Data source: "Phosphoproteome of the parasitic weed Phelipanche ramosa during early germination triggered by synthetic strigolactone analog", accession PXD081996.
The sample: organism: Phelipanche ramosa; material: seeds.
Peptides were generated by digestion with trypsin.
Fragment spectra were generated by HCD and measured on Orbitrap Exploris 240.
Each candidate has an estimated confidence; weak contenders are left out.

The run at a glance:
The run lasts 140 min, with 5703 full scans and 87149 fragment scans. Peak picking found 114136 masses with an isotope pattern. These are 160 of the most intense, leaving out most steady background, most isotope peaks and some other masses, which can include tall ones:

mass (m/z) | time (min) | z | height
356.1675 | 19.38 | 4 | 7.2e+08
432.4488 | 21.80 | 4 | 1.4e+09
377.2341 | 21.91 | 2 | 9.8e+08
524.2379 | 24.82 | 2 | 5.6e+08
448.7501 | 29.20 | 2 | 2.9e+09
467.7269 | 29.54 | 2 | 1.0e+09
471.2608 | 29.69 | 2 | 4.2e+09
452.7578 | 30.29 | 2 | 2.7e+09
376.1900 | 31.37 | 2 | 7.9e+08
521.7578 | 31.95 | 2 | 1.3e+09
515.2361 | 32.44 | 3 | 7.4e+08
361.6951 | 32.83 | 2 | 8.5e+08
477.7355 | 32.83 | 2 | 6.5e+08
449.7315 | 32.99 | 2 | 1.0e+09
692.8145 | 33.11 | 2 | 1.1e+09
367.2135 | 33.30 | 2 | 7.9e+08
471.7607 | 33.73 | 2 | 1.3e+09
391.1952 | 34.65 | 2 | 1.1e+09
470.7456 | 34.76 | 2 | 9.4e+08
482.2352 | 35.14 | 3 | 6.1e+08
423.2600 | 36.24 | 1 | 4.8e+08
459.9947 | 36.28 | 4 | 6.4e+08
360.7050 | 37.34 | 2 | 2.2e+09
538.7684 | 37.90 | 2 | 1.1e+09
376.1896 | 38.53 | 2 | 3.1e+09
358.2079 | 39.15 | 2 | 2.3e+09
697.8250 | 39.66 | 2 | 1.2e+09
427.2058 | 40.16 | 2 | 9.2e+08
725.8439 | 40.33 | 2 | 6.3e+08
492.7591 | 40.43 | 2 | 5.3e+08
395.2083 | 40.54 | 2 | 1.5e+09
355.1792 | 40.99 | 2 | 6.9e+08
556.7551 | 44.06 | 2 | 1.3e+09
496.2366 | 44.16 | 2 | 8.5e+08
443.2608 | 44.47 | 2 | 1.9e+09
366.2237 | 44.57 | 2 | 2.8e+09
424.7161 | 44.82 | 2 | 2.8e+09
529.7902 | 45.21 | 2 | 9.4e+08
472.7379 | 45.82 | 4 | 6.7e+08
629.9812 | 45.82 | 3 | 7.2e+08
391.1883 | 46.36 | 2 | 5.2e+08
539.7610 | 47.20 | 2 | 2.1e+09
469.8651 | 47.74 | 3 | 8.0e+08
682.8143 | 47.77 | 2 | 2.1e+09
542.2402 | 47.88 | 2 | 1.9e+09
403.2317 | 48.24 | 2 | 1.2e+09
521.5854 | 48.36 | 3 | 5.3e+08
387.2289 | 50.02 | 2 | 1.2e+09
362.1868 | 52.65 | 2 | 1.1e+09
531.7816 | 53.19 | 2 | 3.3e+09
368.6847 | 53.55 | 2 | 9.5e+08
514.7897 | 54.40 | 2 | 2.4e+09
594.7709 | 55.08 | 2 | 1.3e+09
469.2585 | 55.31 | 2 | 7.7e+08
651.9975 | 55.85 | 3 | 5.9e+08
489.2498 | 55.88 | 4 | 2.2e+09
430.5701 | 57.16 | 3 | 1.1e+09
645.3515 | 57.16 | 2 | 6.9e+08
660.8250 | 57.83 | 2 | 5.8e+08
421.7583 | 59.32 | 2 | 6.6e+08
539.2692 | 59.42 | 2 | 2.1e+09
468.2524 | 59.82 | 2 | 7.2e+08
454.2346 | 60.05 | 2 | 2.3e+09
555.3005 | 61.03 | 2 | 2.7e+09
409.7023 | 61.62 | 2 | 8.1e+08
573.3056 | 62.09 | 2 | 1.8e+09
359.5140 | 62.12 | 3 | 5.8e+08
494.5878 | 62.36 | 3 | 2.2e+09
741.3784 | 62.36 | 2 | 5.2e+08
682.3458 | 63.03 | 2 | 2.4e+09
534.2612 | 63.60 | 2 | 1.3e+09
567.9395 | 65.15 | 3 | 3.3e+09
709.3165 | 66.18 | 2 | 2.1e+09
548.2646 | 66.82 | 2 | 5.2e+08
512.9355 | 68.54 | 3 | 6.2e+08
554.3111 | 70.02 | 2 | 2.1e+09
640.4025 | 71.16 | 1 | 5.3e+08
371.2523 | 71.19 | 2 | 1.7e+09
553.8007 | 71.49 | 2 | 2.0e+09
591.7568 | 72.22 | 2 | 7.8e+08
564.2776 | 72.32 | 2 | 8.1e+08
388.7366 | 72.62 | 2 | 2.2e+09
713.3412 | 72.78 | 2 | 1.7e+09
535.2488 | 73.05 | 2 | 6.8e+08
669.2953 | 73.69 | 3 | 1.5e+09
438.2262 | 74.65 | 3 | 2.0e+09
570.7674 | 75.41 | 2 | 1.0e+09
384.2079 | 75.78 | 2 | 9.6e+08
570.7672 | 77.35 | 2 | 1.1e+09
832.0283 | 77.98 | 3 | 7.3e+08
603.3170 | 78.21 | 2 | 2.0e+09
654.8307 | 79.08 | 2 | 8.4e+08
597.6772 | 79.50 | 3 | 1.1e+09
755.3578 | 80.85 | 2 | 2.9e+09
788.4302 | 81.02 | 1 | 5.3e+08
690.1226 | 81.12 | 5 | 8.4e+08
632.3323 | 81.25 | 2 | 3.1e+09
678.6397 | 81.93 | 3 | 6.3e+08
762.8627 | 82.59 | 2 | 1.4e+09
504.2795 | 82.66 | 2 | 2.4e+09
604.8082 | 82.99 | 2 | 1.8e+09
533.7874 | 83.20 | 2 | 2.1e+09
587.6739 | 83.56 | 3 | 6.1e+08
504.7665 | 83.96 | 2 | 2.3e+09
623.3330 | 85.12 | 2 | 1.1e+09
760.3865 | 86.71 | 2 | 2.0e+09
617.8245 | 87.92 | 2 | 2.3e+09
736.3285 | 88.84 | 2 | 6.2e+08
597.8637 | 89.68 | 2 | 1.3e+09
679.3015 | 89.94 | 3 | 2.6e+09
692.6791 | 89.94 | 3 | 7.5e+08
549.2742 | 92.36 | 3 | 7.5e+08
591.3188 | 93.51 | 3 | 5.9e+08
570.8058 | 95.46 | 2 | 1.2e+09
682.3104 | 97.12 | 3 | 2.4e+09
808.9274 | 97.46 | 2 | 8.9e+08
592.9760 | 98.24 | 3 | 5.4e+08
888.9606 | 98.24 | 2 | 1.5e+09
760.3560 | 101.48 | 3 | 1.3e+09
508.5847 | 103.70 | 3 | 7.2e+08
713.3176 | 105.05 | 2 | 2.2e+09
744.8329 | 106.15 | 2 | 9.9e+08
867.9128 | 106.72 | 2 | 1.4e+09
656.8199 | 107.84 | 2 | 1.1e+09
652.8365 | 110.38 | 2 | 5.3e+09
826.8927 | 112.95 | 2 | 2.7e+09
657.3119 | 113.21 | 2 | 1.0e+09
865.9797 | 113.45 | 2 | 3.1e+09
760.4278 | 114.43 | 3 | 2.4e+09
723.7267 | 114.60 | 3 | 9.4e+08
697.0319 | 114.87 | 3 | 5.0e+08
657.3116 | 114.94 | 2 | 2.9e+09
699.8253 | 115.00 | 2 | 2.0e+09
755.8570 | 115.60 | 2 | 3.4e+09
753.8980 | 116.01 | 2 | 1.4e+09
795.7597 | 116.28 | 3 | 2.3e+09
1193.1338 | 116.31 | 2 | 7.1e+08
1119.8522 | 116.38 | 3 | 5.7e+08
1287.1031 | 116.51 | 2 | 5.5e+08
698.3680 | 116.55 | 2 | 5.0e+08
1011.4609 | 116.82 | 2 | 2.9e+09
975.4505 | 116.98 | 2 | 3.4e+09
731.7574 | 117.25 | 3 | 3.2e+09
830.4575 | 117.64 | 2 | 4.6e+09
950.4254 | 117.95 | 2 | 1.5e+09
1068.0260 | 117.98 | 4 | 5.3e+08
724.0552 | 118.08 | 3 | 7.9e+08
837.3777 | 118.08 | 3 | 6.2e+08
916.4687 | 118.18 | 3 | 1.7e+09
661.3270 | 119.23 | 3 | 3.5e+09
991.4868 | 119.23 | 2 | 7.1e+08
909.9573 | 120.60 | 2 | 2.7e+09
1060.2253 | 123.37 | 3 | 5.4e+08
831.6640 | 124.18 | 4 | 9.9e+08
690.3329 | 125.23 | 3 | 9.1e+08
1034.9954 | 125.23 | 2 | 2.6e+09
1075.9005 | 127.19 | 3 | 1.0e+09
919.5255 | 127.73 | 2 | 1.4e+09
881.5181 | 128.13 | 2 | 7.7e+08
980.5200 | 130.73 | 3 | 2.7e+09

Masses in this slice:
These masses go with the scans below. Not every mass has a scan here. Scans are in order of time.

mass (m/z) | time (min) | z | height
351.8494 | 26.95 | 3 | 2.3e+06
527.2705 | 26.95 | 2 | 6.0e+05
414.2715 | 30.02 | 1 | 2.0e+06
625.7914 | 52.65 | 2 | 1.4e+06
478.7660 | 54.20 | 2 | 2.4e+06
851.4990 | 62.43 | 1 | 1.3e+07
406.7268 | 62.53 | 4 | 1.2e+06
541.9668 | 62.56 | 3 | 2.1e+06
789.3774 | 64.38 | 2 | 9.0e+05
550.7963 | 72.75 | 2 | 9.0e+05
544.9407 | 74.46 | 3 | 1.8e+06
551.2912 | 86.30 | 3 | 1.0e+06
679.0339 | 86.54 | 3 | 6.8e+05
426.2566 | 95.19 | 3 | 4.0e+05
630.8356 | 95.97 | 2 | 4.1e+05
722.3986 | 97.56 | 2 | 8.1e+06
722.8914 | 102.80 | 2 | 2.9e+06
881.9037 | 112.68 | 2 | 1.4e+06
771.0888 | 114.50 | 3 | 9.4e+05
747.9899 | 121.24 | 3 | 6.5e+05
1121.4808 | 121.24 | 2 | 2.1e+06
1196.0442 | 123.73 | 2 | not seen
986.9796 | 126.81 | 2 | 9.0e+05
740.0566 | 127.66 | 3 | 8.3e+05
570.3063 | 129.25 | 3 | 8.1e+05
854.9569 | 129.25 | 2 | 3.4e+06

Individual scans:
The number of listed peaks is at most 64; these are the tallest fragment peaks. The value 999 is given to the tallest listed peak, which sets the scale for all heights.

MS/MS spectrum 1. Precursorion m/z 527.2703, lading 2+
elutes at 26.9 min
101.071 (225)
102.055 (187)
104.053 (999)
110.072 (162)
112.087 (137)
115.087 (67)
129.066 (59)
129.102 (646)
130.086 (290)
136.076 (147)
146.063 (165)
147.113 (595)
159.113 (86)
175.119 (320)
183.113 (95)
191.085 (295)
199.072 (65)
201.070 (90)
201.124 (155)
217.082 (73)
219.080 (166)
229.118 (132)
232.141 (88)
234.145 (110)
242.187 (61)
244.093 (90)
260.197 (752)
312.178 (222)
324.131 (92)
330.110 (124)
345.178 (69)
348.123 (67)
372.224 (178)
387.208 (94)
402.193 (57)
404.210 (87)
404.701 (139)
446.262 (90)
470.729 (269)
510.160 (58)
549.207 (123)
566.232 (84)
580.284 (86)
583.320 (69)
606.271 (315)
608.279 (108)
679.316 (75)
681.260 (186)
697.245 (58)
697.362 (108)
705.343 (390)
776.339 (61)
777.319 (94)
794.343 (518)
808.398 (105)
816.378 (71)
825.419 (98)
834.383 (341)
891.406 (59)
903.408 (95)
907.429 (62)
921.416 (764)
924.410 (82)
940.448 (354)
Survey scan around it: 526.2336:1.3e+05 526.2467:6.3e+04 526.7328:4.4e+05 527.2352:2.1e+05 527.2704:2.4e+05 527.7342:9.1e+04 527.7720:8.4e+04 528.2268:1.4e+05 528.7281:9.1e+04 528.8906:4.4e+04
Peak identities:
* 260.197 = y2
* 129.102 = y1-H2O
* 147.113 = y1
* 794.343 = b7
* 940.448 = y8
* 130.086 = y1-NH3
* 470.729 = y8^2
* 101.071 = imm(Q)
* 110.072 = imm(H)
* 201.124 = a2
* 404.701 = y7-NH3^2
* 229.118 = b2
* 608.279 = b5
* 697.362 = y6
* 808.398 = y7-NH3
* 825.419 = y7
* 777.319 = b7-NH3
* 324.131 = internal-HAD
* 446.262 = y4
* 404.210 = y7-H2O^2
* 580.284 = a5
* 679.316 = b6
* 583.320 = y5
* 907.429 = b8
* 776.339 = b7-H2O
* 242.187 = y2-H2O
Best match: IDQNHADLK
Match confidence: 99%

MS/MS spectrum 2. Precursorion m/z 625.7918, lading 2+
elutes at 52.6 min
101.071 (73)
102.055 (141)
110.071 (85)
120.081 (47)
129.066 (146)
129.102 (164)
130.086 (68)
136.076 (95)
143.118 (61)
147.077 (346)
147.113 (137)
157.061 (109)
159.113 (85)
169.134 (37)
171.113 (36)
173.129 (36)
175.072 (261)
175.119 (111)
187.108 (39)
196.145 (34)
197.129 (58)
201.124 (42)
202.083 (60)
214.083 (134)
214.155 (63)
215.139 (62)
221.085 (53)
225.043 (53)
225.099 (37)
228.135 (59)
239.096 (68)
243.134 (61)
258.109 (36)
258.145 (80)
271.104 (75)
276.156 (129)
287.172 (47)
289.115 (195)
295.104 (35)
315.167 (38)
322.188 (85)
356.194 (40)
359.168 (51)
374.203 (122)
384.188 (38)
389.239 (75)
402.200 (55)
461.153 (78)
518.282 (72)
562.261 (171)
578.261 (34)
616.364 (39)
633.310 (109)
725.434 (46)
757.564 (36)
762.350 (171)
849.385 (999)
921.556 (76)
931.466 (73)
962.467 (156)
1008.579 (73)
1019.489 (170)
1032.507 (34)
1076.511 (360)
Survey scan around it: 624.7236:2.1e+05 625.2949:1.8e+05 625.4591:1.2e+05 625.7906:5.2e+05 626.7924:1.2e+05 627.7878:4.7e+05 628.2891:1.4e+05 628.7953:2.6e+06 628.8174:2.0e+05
Peak identities: no ion series assigned
Best match: unidentified

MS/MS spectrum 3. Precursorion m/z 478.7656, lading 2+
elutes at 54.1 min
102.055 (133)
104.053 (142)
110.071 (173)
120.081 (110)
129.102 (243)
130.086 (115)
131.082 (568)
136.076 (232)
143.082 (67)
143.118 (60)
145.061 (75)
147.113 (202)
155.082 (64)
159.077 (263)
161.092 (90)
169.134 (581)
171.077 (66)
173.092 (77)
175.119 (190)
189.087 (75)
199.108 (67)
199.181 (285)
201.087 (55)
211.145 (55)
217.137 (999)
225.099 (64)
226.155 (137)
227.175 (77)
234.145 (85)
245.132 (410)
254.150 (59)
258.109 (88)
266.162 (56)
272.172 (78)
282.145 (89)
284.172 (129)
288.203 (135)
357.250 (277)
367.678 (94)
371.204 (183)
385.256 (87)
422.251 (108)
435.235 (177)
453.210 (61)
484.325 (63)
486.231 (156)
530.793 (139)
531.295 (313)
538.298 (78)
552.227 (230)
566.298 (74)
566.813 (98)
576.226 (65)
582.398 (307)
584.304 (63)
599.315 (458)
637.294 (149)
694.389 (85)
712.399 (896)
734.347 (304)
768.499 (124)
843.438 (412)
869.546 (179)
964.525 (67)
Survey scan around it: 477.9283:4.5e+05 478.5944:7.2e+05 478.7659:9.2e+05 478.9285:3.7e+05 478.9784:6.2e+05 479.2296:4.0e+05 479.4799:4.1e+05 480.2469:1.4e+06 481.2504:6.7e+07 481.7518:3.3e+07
Peak identities:
* 217.137 = a2
* 712.399 = y6
* 599.315 = y5
* 843.438 = y7
* 245.132 = b2
* 129.102 = y1-H2O
* 147.113 = y1
* 371.204 = y3
* 110.071 = imm(H)
* 486.231 = y4
* 104.053 = imm(M)
* 284.172 = y2
* 130.086 = y1-NH3
* 694.389 = y6-H2O
* 453.210 = internal-LDSH
* 266.162 = y2-H2O
Best match: IMILDSHK
Match confidence: 99%

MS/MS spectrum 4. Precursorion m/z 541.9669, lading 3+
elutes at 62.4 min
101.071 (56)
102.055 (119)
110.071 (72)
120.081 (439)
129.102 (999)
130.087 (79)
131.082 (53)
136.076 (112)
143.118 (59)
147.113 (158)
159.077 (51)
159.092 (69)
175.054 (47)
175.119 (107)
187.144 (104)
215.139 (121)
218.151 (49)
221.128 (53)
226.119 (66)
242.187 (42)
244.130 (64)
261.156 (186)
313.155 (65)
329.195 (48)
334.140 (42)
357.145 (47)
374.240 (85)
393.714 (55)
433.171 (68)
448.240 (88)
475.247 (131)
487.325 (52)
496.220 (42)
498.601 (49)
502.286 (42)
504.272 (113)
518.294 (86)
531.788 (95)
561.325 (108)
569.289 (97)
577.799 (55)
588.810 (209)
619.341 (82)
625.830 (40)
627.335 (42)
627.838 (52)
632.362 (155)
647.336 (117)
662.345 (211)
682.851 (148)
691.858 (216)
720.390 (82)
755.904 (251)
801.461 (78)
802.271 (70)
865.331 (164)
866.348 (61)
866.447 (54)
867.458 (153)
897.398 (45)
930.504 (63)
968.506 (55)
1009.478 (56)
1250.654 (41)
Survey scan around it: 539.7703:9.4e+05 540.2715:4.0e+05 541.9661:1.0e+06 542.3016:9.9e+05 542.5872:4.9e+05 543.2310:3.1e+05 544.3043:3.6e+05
Peak identities:
* 129.102 = y1-H2O
* 755.904 = y12^2
* 691.858 = y11^2
* 261.156 = y2
* 147.113 = y1
* 682.851 = y11-H2O^2
* 102.055 = imm(E)
* 504.272 = y12^3
* 569.289 = b9^2
* 374.240 = y3
* 130.087 = y1-NH3
* 801.461 = y6
* 110.071 = imm(H)
* 159.092 = imm(W)
* 244.130 = y2-NH3
* 930.504 = y7
* 101.071 = imm(Q)
* 577.799 = y9^2
* 131.082 = y2^2
* 487.325 = y4
* 627.838 = y10^2 iso1
* 627.335 = y10^2
* 242.187 = b2
* 1250.654 = b10
* 625.830 = b10^2
Best match: IKEVSHEWQLINK
Match confidence: 99%

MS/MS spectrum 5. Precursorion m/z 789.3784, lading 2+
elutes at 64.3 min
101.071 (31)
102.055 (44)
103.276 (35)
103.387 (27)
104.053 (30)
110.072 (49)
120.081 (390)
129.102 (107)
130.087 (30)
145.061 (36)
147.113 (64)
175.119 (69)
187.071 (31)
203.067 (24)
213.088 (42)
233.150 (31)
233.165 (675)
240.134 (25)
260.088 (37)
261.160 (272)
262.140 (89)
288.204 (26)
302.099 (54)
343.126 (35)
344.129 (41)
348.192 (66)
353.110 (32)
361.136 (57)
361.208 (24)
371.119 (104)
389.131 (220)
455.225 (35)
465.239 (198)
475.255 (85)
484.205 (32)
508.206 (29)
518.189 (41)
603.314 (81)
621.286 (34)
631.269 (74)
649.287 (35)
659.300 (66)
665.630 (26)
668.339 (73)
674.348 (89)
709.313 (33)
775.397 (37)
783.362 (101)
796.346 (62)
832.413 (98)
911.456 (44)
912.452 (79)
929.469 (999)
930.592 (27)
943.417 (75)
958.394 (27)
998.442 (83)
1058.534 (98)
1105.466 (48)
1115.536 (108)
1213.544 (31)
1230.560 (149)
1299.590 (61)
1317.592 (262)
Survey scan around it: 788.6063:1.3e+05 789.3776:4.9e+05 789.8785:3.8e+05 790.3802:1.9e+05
Peak identities:
* 929.469 = y9
* 233.165 = a2
* 120.081 = imm(F)
* 261.160 = b2
* 1317.592 = y13
* 389.131 = internal-SN(deam)GE
* 465.239 = y9^2
* 1230.560 = y12
* 1115.536 = y11
* 129.102 = y1-H2O
* 832.413 = y8
* 262.140 = y2
* 674.348 = y6
* 475.255 = y4
* 603.314 = y5
* 912.452 = y9-NH3
* 631.269 = b6-H2O
* 348.192 = b3
* 659.300 = y13^2
* 147.113 = y1
* 1299.590 = b13-NH3
* 302.099 = internal-N(deam)GE
* 911.456 = y9-H2O
* 102.055 = imm(E)
* 260.088 = internal-SN(deam)G
* 775.397 = y7
* 455.225 = internal-PGTAQ
* 649.287 = b6
* 621.286 = a6
* 1213.544 = y12-NH3
* 187.071 = internal-GE
* 101.071 = imm(Q)
* 130.087 = y1-NH3
* 361.208 = y3
* 203.067 = internal-SN(deam)
Best match: FLSN(deam)GEPGTAQNVDK
Match confidence: 99%

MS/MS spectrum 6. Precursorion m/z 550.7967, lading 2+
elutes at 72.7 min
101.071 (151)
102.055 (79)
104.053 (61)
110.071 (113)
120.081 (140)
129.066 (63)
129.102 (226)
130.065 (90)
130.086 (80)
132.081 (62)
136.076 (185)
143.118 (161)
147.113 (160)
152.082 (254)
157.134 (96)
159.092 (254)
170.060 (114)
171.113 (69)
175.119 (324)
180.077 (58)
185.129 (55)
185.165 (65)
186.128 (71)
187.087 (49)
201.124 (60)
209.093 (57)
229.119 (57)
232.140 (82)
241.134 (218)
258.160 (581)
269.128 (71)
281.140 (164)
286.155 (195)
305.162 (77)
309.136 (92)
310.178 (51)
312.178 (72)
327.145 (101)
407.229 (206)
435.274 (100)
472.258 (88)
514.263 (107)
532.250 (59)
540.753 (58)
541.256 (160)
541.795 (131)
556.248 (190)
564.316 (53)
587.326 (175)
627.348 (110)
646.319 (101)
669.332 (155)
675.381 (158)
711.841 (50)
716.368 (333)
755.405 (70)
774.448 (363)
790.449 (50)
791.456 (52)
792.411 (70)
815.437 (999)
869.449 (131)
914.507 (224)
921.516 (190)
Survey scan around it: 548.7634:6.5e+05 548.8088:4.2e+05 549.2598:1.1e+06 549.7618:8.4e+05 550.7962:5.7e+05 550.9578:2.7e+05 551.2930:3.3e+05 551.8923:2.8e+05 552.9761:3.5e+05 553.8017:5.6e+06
Peak identities:
* 815.437 = y7
* 258.160 = a2
* 716.368 = y6
* 175.119 = y1
* 159.092 = imm(W)
* 914.507 = y8
* 286.155 = b2
* 587.326 = y5
* 101.071 = imm(Q)
* 869.449 = b7
* 541.795 = precursor-H2O^2
* 514.263 = b4
* 232.140 = y2
* 102.055 = imm(E)
Best match: WVVENQIGR
Match confidence: 99%

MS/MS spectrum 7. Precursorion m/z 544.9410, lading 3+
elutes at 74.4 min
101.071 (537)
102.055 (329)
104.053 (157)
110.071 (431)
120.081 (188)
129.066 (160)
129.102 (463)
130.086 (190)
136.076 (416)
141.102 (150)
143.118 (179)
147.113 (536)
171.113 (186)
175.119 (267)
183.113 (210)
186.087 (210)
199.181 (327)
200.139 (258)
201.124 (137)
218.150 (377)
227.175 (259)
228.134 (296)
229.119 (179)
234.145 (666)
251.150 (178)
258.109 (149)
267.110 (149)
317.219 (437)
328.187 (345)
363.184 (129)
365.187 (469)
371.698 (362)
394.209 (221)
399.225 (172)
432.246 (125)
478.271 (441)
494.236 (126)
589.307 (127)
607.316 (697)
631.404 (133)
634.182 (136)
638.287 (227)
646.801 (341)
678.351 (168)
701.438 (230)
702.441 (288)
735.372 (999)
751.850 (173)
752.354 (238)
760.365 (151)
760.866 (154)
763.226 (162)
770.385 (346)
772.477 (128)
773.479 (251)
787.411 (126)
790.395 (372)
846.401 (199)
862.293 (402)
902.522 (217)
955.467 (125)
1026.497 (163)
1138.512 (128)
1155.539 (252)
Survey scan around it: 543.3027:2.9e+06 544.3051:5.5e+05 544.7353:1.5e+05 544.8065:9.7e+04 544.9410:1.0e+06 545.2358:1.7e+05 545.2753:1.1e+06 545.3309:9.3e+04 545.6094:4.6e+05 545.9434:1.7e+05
Peak identities: no ion series assigned
Best match: unknown

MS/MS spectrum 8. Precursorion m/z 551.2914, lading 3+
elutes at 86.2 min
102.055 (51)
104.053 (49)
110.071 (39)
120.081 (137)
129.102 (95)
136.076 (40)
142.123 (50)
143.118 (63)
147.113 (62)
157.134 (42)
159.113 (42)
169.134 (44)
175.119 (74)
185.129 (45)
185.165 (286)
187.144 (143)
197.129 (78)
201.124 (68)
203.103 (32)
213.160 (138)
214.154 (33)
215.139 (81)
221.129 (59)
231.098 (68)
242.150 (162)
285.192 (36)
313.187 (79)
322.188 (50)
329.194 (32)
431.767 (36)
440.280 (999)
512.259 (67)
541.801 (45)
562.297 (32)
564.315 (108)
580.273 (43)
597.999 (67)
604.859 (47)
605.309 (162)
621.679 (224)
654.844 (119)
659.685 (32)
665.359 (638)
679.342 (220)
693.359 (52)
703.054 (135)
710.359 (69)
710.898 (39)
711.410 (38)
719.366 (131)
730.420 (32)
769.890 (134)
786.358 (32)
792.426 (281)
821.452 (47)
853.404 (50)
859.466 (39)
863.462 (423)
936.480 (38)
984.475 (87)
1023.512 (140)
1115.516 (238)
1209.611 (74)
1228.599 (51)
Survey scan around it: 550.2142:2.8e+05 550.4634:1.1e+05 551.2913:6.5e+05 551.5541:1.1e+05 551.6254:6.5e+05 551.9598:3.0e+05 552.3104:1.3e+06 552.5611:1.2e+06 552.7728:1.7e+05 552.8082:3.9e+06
Peak identities:
* 605.309 = y10^2
* 187.144 = a2
* 1023.512 = y8
* 120.081 = imm(F)
* 769.890 = y13^2
* 719.366 = y12^2
* 654.844 = y11^2
* 215.139 = b2
* 197.129 = b2-H2O
* 175.119 = y1
* 1209.611 = y10
* 710.359 = y12-H2O^2
* 512.259 = y8^2
* 693.359 = y5
* 102.055 = imm(E)
* 322.188 = y2
* 821.452 = y6
* 580.273 = y4
* 936.480 = y7
Best match: LTEVSVSDKLEEFR
Match confidence: 99%

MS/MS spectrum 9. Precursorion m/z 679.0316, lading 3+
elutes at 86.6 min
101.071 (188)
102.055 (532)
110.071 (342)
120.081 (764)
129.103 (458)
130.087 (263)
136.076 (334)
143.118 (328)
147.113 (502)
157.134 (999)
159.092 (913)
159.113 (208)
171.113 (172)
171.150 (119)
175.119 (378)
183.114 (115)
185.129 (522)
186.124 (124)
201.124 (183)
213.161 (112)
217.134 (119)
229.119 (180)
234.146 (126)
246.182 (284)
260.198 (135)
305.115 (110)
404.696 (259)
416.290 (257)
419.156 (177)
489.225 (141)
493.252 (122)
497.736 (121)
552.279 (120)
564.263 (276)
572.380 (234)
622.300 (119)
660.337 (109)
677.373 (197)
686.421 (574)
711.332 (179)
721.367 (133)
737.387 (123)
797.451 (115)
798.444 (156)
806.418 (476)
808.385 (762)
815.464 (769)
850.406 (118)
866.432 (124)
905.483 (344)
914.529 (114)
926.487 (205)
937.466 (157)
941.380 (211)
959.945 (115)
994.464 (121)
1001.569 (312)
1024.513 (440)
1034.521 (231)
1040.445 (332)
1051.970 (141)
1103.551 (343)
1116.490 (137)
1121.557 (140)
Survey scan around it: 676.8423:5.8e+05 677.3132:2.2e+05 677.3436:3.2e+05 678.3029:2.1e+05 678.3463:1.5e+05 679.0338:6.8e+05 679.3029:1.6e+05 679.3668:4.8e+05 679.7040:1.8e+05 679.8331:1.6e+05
Peak identities:
* 157.134 = a2
* 815.464 = y8
* 686.421 = y7
* 102.055 = imm(E)
* 185.129 = b2
* 147.113 = y1
* 806.418 = b8
* 129.103 = y1-H2O
* 905.483 = b9
* 1103.551 = b11-H2O
* 110.071 = imm(H)
* 143.118 = internal-GI-CO
* 1001.569 = y10
* 246.182 = y2
* 130.087 = y1-NH3
* 416.290 = y4
* 572.380 = y6
* 1034.521 = b10
* 677.373 = b7
* 201.124 = internal-VE-CO
* 229.119 = internal-VE
* 171.113 = internal-GI
* 798.444 = y8-NH3
* 1121.557 = b11
* 552.279 = b11-H2O^2
* 797.451 = y8-H2O
* 914.529 = y9
* 213.161 = internal-IV
* 660.337 = b7-NH3
Best match: AINAAHVEVESVENGVGIVK
Match confidence: 99%

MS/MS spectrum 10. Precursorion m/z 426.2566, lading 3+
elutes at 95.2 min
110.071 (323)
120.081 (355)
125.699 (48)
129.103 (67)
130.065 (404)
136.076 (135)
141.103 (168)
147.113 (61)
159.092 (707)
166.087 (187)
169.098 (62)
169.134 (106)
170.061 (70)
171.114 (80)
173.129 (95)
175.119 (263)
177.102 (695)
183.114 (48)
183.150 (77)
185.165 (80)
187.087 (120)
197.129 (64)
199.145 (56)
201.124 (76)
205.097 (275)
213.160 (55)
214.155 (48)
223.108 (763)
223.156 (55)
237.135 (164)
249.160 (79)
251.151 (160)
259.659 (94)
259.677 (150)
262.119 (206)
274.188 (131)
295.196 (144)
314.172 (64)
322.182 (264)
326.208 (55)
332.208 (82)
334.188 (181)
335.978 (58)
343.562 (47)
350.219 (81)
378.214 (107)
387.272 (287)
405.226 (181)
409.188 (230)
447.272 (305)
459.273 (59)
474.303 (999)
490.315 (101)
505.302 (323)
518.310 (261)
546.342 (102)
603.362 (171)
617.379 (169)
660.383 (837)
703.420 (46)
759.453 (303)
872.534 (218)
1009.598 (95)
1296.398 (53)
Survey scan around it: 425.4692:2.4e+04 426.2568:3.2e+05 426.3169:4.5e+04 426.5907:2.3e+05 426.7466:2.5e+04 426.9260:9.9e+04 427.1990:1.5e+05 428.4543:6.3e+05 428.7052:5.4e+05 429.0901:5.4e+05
Peak identities:
* 474.303 = y4
* 660.383 = y5
* 159.092 = imm(W)
* 110.071 = imm(H)
* 505.302 = y8^2
* 447.272 = internal-PVHL
* 759.453 = y6
* 387.272 = y3
* 322.182 = y5-NH3^2
* 175.119 = y1
* 518.310 = b5
* 872.534 = y7
* 334.188 = internal-PVH
* 405.226 = b4
* 603.362 = y10^2
* 617.379 = b6
* 141.103 = a2
* 237.135 = internal-VH
* 251.151 = internal-HL
* 274.188 = y2
* 169.134 = internal-PV-CO
* 546.342 = internal-PVHLV
* 490.315 = a5
* 1009.598 = y8
* 173.129 = internal-SL-CO
* 259.659 = b5^2
* 350.219 = internal-VHL
* 185.165 = internal-LV-CO
* 201.124 = internal-SL
* 197.129 = internal-PV
* 169.098 = b2
* 223.156 = internal-HL-CO
* 213.160 = internal-LV
* 183.114 = internal-SL-H2O
Best match: APVHLVWSLVR
Match confidence: 35%
Next best: APVHIVWSLVR (30%); APVHLVWSIVR (30%)
I/L variants: identical fragment masses.

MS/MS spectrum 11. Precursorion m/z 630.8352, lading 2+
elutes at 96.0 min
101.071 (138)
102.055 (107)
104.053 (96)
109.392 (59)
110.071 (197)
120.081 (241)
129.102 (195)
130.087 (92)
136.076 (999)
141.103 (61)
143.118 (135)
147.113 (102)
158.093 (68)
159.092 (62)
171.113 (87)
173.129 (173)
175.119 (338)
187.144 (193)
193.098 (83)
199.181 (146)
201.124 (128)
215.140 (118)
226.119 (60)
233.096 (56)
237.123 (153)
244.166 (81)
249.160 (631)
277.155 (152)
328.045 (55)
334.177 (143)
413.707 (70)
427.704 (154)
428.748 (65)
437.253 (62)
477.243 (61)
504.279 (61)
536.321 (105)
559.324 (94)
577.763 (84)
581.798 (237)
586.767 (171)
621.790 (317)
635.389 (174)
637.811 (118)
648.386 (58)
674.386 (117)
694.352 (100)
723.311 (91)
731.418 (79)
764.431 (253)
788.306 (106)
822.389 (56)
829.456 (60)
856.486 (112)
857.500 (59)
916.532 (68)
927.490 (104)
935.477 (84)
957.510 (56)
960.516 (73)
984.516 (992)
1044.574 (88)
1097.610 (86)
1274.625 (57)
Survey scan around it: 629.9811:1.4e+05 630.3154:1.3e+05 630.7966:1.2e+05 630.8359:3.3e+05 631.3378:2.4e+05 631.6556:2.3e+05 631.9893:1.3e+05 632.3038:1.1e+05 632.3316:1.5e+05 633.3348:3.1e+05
Peak identities:
* 136.076 = imm(Y)
* 984.516 = y8
* 249.160 = a2
* 175.119 = y1
* 764.431 = y6
* 635.389 = y5
* 277.155 = b2
* 334.177 = b3
* 143.118 = internal-LG-CO
* 102.055 = imm(E)
* 536.321 = y4
* 927.490 = y7
* 171.113 = internal-LG
* 1097.610 = y9
* 158.093 = y1-NH3
* 437.253 = y3
Best match: YLGYEVVYVR
Match confidence: 99%

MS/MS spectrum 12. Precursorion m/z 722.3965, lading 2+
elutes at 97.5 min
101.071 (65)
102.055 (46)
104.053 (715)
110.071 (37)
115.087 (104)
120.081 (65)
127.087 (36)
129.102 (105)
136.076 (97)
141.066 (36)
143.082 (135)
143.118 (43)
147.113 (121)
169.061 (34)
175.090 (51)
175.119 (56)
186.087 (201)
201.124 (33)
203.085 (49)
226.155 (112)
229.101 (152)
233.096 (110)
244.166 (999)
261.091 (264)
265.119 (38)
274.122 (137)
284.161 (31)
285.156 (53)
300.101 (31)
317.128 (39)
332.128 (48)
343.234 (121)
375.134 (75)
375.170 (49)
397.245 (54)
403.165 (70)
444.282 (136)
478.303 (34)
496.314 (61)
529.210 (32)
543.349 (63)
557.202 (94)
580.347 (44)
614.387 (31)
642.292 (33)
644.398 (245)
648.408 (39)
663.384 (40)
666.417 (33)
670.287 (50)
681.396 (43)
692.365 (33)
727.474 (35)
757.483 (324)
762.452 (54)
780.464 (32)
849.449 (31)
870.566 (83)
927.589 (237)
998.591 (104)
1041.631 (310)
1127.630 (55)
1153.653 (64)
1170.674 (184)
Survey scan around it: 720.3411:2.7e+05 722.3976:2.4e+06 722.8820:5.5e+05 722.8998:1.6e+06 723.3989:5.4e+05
Peak identities:
* 244.166 = y2
* 104.053 = imm(M)
* 1041.631 = y10
* 261.091 = internal-ME
* 927.589 = y9
* 1170.674 = y11
* 274.122 = b3
* 143.082 = b2
* 147.113 = y1
* 226.155 = y2-H2O
* 233.096 = internal-ME-CO
* 129.102 = y1-H2O
* 115.087 = a2
* 557.202 = b6-NH3
* 870.566 = y8
* 375.134 = internal-MEN
* 403.165 = b4
* 1153.653 = y11-NH3
* 175.090 = internal-AM-CO
* 203.085 = internal-AM
* 375.170 = a4
* 332.128 = internal-AME
* 102.055 = imm(E)
* 201.124 = internal-TV
Best match: AAMENGVLTVTLPK
Match confidence: 90%
Next best: AAMENGLVTVTLPK (5%)
These differ by one swap of neighbours.

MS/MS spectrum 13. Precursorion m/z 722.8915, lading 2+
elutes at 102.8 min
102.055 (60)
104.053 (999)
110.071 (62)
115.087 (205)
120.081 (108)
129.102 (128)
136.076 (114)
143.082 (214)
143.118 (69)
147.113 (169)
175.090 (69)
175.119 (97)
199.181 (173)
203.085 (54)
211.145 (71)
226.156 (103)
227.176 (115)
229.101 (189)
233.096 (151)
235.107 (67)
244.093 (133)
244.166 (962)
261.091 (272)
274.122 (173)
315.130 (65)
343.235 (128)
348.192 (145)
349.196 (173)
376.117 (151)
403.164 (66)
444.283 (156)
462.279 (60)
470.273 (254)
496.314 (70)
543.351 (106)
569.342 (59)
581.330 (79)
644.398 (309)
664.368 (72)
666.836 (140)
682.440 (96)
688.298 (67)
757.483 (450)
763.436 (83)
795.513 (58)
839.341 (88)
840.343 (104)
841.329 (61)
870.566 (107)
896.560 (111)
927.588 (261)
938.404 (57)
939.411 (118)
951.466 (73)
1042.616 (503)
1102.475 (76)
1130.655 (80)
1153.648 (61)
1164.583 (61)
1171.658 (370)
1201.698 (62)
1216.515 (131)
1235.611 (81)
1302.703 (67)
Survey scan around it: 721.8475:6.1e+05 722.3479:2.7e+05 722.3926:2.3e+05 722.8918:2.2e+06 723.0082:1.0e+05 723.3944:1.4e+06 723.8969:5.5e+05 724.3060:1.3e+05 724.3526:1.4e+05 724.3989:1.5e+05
Compared with scan 12, the neutral mass is about 0.99 Da heavier. The peaks in common include scan 12's b2, b3, b4, y1, y2, y8 and y9. Shifted by that mass: scan 12's y10 to 1042.616, y11 to 1171.658.
Peak identities:
* 104.053 = imm(M)
* 244.166 = y2
* 1042.616 = y10
* 1171.658 = y11
* 261.091 = internal-ME
* 927.588 = y9
* 143.082 = b2
* 115.087 = a2
* 274.122 = b3
* 147.113 = y1
* 233.096 = internal-ME-CO
* 376.117 = internal-MEN(deam)
* 129.102 = y1-H2O
* 870.566 = y8
* 226.156 = y2-H2O
* 211.145 = internal-LP
* 175.090 = internal-AM-CO
* 1302.703 = y12
* 403.164 = b4
* 1153.648 = y11-H2O
* 102.055 = imm(E)
* 203.085 = internal-AM
Best match: AAMEN(deam)GVLTVTLPK
Match confidence: 80%
Next best: AAMEN(deam)GLVTVTLPK (15%)
These differ by one swap of neighbours.

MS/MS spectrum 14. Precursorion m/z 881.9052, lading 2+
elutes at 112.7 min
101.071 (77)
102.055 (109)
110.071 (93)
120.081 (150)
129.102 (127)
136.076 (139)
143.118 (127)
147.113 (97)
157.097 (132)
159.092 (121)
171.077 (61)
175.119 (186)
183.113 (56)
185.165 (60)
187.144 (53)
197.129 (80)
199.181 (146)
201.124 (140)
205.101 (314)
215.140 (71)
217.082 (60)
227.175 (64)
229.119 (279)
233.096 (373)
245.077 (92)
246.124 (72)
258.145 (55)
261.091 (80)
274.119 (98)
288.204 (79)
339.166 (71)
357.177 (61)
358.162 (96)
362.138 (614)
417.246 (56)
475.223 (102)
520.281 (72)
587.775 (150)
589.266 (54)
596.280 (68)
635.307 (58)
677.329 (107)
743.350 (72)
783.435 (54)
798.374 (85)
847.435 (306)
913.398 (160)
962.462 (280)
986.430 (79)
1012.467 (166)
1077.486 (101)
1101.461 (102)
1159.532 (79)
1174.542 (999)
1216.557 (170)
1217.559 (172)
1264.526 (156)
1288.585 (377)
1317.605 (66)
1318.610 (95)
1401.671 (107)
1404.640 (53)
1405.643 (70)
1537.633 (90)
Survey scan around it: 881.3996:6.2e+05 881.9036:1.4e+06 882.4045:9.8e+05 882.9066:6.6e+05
Peak identities:
* 1174.542 = y10
* 362.138 = b3
* 1288.585 = y11
* 233.096 = b2
* 205.101 = a2
* 847.435 = y7
* 962.462 = y8
* 175.119 = y1
* 587.775 = y10^2
* 102.055 = imm(E)
* 1401.671 = y12
* 677.329 = y5
* 475.223 = b4
* 1077.486 = y9
* 261.091 = internal-ME
* 288.204 = y2
* 339.166 = internal-EIN-H2O
* 357.177 = internal-EIN
* 417.246 = y3
* 589.266 = b5
Best match: TMEINPDN(deam)GIMEELR
Match confidence: 99%

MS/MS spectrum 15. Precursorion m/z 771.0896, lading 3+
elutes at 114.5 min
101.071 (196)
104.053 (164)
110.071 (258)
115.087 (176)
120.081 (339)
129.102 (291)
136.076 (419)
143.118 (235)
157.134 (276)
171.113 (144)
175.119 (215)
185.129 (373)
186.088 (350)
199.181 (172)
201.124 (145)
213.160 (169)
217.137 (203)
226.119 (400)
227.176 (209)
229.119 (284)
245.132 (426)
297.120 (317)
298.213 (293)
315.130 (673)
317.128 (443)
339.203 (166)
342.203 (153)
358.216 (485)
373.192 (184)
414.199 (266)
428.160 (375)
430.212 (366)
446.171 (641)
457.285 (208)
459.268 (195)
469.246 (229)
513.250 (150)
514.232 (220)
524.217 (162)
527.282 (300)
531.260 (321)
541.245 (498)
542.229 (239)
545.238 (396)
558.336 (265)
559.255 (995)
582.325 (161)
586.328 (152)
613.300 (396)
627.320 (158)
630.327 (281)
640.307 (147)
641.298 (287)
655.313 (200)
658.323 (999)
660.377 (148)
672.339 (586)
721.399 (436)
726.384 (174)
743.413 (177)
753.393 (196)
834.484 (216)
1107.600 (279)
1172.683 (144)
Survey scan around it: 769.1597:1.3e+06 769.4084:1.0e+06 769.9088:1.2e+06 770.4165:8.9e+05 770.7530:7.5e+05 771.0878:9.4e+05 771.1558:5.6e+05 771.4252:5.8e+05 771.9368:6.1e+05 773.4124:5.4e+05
Peak identities: no ion series assigned
Best match: no peptide assigned

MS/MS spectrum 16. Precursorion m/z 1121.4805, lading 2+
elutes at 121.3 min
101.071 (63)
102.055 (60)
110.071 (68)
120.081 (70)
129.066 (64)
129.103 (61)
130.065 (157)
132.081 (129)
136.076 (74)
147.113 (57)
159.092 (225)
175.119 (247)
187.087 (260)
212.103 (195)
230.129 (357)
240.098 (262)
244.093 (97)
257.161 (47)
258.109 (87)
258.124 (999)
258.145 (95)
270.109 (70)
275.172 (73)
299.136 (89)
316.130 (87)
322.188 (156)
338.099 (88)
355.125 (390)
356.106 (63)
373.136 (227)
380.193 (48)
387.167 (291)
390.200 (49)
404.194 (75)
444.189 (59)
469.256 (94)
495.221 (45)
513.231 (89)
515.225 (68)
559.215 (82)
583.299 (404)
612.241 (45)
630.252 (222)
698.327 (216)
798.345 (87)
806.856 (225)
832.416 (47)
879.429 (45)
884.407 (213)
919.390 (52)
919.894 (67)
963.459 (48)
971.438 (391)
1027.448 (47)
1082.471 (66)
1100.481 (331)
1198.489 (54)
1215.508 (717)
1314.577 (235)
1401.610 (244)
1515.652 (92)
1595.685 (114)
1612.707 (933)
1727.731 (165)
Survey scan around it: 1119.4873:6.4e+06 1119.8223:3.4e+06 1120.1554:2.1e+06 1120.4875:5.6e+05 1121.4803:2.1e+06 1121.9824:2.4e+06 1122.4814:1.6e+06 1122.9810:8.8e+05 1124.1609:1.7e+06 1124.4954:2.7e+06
Peak identities:
* 258.124 = b2
* 1612.707 = y13
* 1215.508 = y9
* 583.299 = y4
* 971.438 = y7
* 355.125 = internal-EQD-H2O
* 230.129 = a2
* 1100.481 = y8
* 387.167 = b3
* 240.098 = internal-EQ-H2O
* 175.119 = y1
* 1401.610 = y11
* 1314.577 = y10
* 373.136 = internal-EQD
* 159.092 = imm(W)
* 806.856 = y13^2
* 630.252 = b5
* 698.327 = y5
* 884.407 = y6
* 212.103 = internal-PN
* 1727.731 = y14
* 322.188 = y2
* 1595.685 = y13-NH3
* 244.093 = internal-QD
* 469.256 = y3
* 1515.652 = y12
* 299.136 = internal-PNS
* 513.231 = internal-PNSVD
* 316.130 = internal-WE
* 798.345 = y13-NH3^2
* 258.109 = internal-EQ
* 559.215 = internal-WEQD
* 120.081 = imm(F)
* 515.225 = b4
* 919.894 = y15-NH3^2
* 1082.471 = y8-H2O
* 101.071 = imm(Q)
* 102.055 = imm(E)
* 444.189 = internal-WEQ
* 1198.489 = y9-NH3
* 919.390 = y15-H2O^2
* 1027.448 = b9
* 612.241 = b5-H2O
Best match: AWEQDPNSVDESWDNFFR
Match confidence: 99%

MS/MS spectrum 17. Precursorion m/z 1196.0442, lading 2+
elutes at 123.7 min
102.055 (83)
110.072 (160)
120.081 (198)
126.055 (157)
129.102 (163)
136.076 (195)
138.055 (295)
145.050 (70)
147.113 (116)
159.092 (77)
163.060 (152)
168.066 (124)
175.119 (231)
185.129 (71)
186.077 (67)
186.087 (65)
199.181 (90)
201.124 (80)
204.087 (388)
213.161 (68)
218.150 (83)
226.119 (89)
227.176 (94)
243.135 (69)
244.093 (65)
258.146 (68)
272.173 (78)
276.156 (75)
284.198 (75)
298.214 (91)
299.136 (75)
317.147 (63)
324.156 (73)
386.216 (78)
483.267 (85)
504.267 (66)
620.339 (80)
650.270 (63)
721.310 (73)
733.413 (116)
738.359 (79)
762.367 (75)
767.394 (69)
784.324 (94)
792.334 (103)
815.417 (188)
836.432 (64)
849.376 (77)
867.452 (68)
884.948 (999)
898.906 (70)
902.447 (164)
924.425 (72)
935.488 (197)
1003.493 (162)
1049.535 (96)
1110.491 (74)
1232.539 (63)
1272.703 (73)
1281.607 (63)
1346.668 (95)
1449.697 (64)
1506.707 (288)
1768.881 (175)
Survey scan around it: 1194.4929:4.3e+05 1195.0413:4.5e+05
Peak identities:
* 1506.707 = y12
* 175.119 = y1
* 120.081 = imm(F)
* 102.055 = imm(E)
* 738.359 = y5
* 159.092 = imm(W)
* 1110.491 = y9
* 924.425 = y7
* 244.093 = b3
* 1281.607 = b12
Best match: GGEQGWAAQPIWADADTWFER
Match confidence: 90%

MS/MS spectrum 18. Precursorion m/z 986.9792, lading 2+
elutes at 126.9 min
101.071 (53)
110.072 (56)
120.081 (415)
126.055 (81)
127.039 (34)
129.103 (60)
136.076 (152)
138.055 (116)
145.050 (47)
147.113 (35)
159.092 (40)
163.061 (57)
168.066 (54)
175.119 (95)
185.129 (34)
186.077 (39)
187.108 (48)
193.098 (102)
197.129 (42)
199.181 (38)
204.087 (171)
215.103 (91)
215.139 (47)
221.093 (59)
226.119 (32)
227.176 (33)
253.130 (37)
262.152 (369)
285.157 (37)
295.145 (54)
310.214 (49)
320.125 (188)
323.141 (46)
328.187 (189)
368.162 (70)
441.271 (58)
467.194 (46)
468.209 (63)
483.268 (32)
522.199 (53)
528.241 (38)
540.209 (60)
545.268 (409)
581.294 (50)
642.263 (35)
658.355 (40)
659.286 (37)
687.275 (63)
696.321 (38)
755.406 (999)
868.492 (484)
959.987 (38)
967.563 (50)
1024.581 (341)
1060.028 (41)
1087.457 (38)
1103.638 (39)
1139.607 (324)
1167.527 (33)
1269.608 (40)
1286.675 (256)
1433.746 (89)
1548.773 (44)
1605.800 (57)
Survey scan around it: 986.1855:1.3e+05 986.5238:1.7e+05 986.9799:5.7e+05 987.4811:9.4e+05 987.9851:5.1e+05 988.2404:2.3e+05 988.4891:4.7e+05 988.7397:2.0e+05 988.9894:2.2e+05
Peak identities:
* 755.406 = y7
* 868.492 = y8
* 120.081 = imm(F)
* 545.268 = y5
* 262.152 = y2
* 1024.581 = y10
* 1139.607 = y11
* 1286.675 = y12
* 320.125 = internal-FGD
* 136.076 = imm(Y)
* 193.098 = a2
* 175.119 = y1
* 1433.746 = y13
* 368.162 = b3
* 687.275 = b6
* 540.209 = b5
* 221.093 = b2
* 1605.800 = y15
* 295.145 = internal-FF
* 522.199 = b5-H2O
* 967.563 = y9
* 581.294 = internal-PLPAN(deam)S
* 310.214 = internal-VLP
* 467.194 = internal-FGDF
* 1548.773 = y14
* 658.355 = y6
* 528.241 = y5-NH3
* 1087.457 = b10-H2O
* 659.286 = a6
Best match: GYFGDFFDGVLPLPAN(deam)SR
Match confidence: 99%

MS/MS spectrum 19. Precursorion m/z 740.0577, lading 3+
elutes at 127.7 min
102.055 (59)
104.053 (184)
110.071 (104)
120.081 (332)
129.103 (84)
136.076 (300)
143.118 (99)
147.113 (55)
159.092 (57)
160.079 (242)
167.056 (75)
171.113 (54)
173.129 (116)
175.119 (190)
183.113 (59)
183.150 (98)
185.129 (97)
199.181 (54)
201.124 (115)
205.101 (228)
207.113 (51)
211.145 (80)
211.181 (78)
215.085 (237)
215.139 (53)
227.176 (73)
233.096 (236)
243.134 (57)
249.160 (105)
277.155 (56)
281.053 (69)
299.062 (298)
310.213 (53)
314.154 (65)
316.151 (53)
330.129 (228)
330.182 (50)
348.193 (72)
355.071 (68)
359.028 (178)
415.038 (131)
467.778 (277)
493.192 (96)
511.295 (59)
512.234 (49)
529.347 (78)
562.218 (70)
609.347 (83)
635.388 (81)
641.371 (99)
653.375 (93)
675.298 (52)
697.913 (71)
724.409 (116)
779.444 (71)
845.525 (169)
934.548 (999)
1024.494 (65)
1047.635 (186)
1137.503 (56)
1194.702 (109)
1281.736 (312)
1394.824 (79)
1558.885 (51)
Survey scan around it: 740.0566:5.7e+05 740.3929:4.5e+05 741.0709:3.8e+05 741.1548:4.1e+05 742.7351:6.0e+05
Peak identities:
* 934.548 = y8
* 120.081 = imm(F)
* 1281.736 = y11
* 136.076 = imm(Y)
* 467.778 = y8^2
* 215.085 = b2-H2O
* 233.096 = b2
* 330.129 = internal-VDD
* 205.101 = a2
* 175.119 = y1
* 1047.635 = y9
* 104.053 = imm(M)
* 724.409 = y6
* 173.129 = internal-TV-CO
* 201.124 = internal-TV
* 1194.702 = y10
* 249.160 = internal-YI-CO
* 110.071 = imm(H)
* 641.371 = y11^2
* 183.150 = internal-LP-CO
* 185.129 = internal-LA
* 493.192 = internal-DDVY
* 653.375 = y5
* 211.145 = internal-LP
* 1394.824 = y12
* 227.176 = internal-IL
* 348.193 = internal-ISF
* 779.444 = y13^2
* 697.913 = y12^2
* 562.218 = b5
* 314.154 = b3-H2O
* 183.113 = internal-TV-H2O
* 277.155 = internal-YI
* 199.181 = internal-IL-CO
* 316.151 = internal-TVD
* 330.182 = internal-ISF-H2O
Best match: MTVDDVYISFLPLAHILDR
Match confidence: 99%

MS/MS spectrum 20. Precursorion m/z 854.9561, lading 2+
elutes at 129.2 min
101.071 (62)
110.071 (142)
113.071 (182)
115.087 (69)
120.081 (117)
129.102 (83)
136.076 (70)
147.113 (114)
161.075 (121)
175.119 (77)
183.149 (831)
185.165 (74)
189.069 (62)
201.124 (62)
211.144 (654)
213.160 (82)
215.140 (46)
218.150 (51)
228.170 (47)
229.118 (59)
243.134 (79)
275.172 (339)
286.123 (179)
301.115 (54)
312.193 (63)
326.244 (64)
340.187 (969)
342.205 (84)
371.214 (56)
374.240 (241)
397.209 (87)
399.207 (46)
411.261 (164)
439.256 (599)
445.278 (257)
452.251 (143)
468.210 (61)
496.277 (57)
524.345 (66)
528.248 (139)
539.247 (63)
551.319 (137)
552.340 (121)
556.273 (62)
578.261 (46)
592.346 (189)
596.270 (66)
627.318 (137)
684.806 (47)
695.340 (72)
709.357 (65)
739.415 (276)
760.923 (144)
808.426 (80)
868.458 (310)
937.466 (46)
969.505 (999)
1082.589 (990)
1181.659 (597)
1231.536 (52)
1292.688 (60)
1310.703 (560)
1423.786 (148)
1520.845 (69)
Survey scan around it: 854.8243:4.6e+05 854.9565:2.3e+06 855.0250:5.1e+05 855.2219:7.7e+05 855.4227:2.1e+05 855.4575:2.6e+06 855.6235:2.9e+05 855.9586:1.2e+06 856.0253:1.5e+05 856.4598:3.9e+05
Peak identities:
* 969.505 = y9
* 1082.589 = y10
* 340.187 = internal-PLE
* 183.149 = internal-PL-CO
* 211.144 = internal-PL
* 439.256 = internal-PLEV
* 1181.659 = y11
* 1310.703 = y12
* 275.172 = y3
* 868.458 = y8
* 739.415 = y7
* 445.278 = y5
* 374.240 = y4
* 592.346 = y6
* 286.123 = b3
* 1423.786 = y13
* 760.923 = y14^2
* 528.248 = b5
* 627.318 = b6
* 161.075 = a2
* 552.340 = internal-PLEVI
* 120.081 = imm(F)
* 147.113 = y1
* 342.205 = internal-LEV
* 129.102 = y1-H2O
* 213.160 = internal-VI
* 243.134 = internal-LE
* 185.165 = internal-VI-CO
* 1520.845 = y14
* 201.124 = y2-NH3
* 189.069 = b2
* 1292.688 = y12-H2O
* 229.118 = internal-EV
* 371.214 = a4
* 218.150 = y2
* 215.140 = internal-IT
* 399.207 = b4
Best match: GMPLEVITEFFAVGAK
Match confidence: 99%

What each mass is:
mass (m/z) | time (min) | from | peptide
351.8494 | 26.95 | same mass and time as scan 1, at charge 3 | IDQNHADLK
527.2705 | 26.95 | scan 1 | IDQNHADLK
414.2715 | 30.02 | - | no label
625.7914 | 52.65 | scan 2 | no label
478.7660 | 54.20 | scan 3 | IMILDSHK
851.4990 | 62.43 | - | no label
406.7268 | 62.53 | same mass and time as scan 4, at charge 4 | IKEVSHEWQLINK
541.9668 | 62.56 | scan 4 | IKEVSHEWQLINK
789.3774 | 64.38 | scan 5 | FLSN(deam)GEPGTAQNVDK
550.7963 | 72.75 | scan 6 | WVVENQIGR
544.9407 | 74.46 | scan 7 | no label
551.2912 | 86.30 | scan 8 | LTEVSVSDKLEEFR
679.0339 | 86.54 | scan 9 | AINAAHVEVESVENGVGIVK
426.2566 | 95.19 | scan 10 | APVHLVWSLVR (I or L uncertain)
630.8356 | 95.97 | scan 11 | YLGYEVVYVR
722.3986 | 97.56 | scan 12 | AAMENGVLTVTLPK
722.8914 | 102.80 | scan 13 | AAMEN(deam)GVLTVTLPK (uncertain)
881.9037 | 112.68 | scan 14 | TMEINPDN(deam)GIMEELR
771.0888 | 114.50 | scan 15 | no label
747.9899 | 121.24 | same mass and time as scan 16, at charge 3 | AWEQDPNSVDESWDNFFR
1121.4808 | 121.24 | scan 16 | AWEQDPNSVDESWDNFFR
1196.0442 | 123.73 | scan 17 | GGEQGWAAQPIWADADTWFER
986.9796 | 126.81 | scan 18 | GYFGDFFDGVLPLPAN(deam)SR
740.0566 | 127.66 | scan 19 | MTVDDVYISFLPLAHILDR
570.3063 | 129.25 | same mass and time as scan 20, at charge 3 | GMPLEVITEFFAVGAK
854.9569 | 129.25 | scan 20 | GMPLEVITEFFAVGAK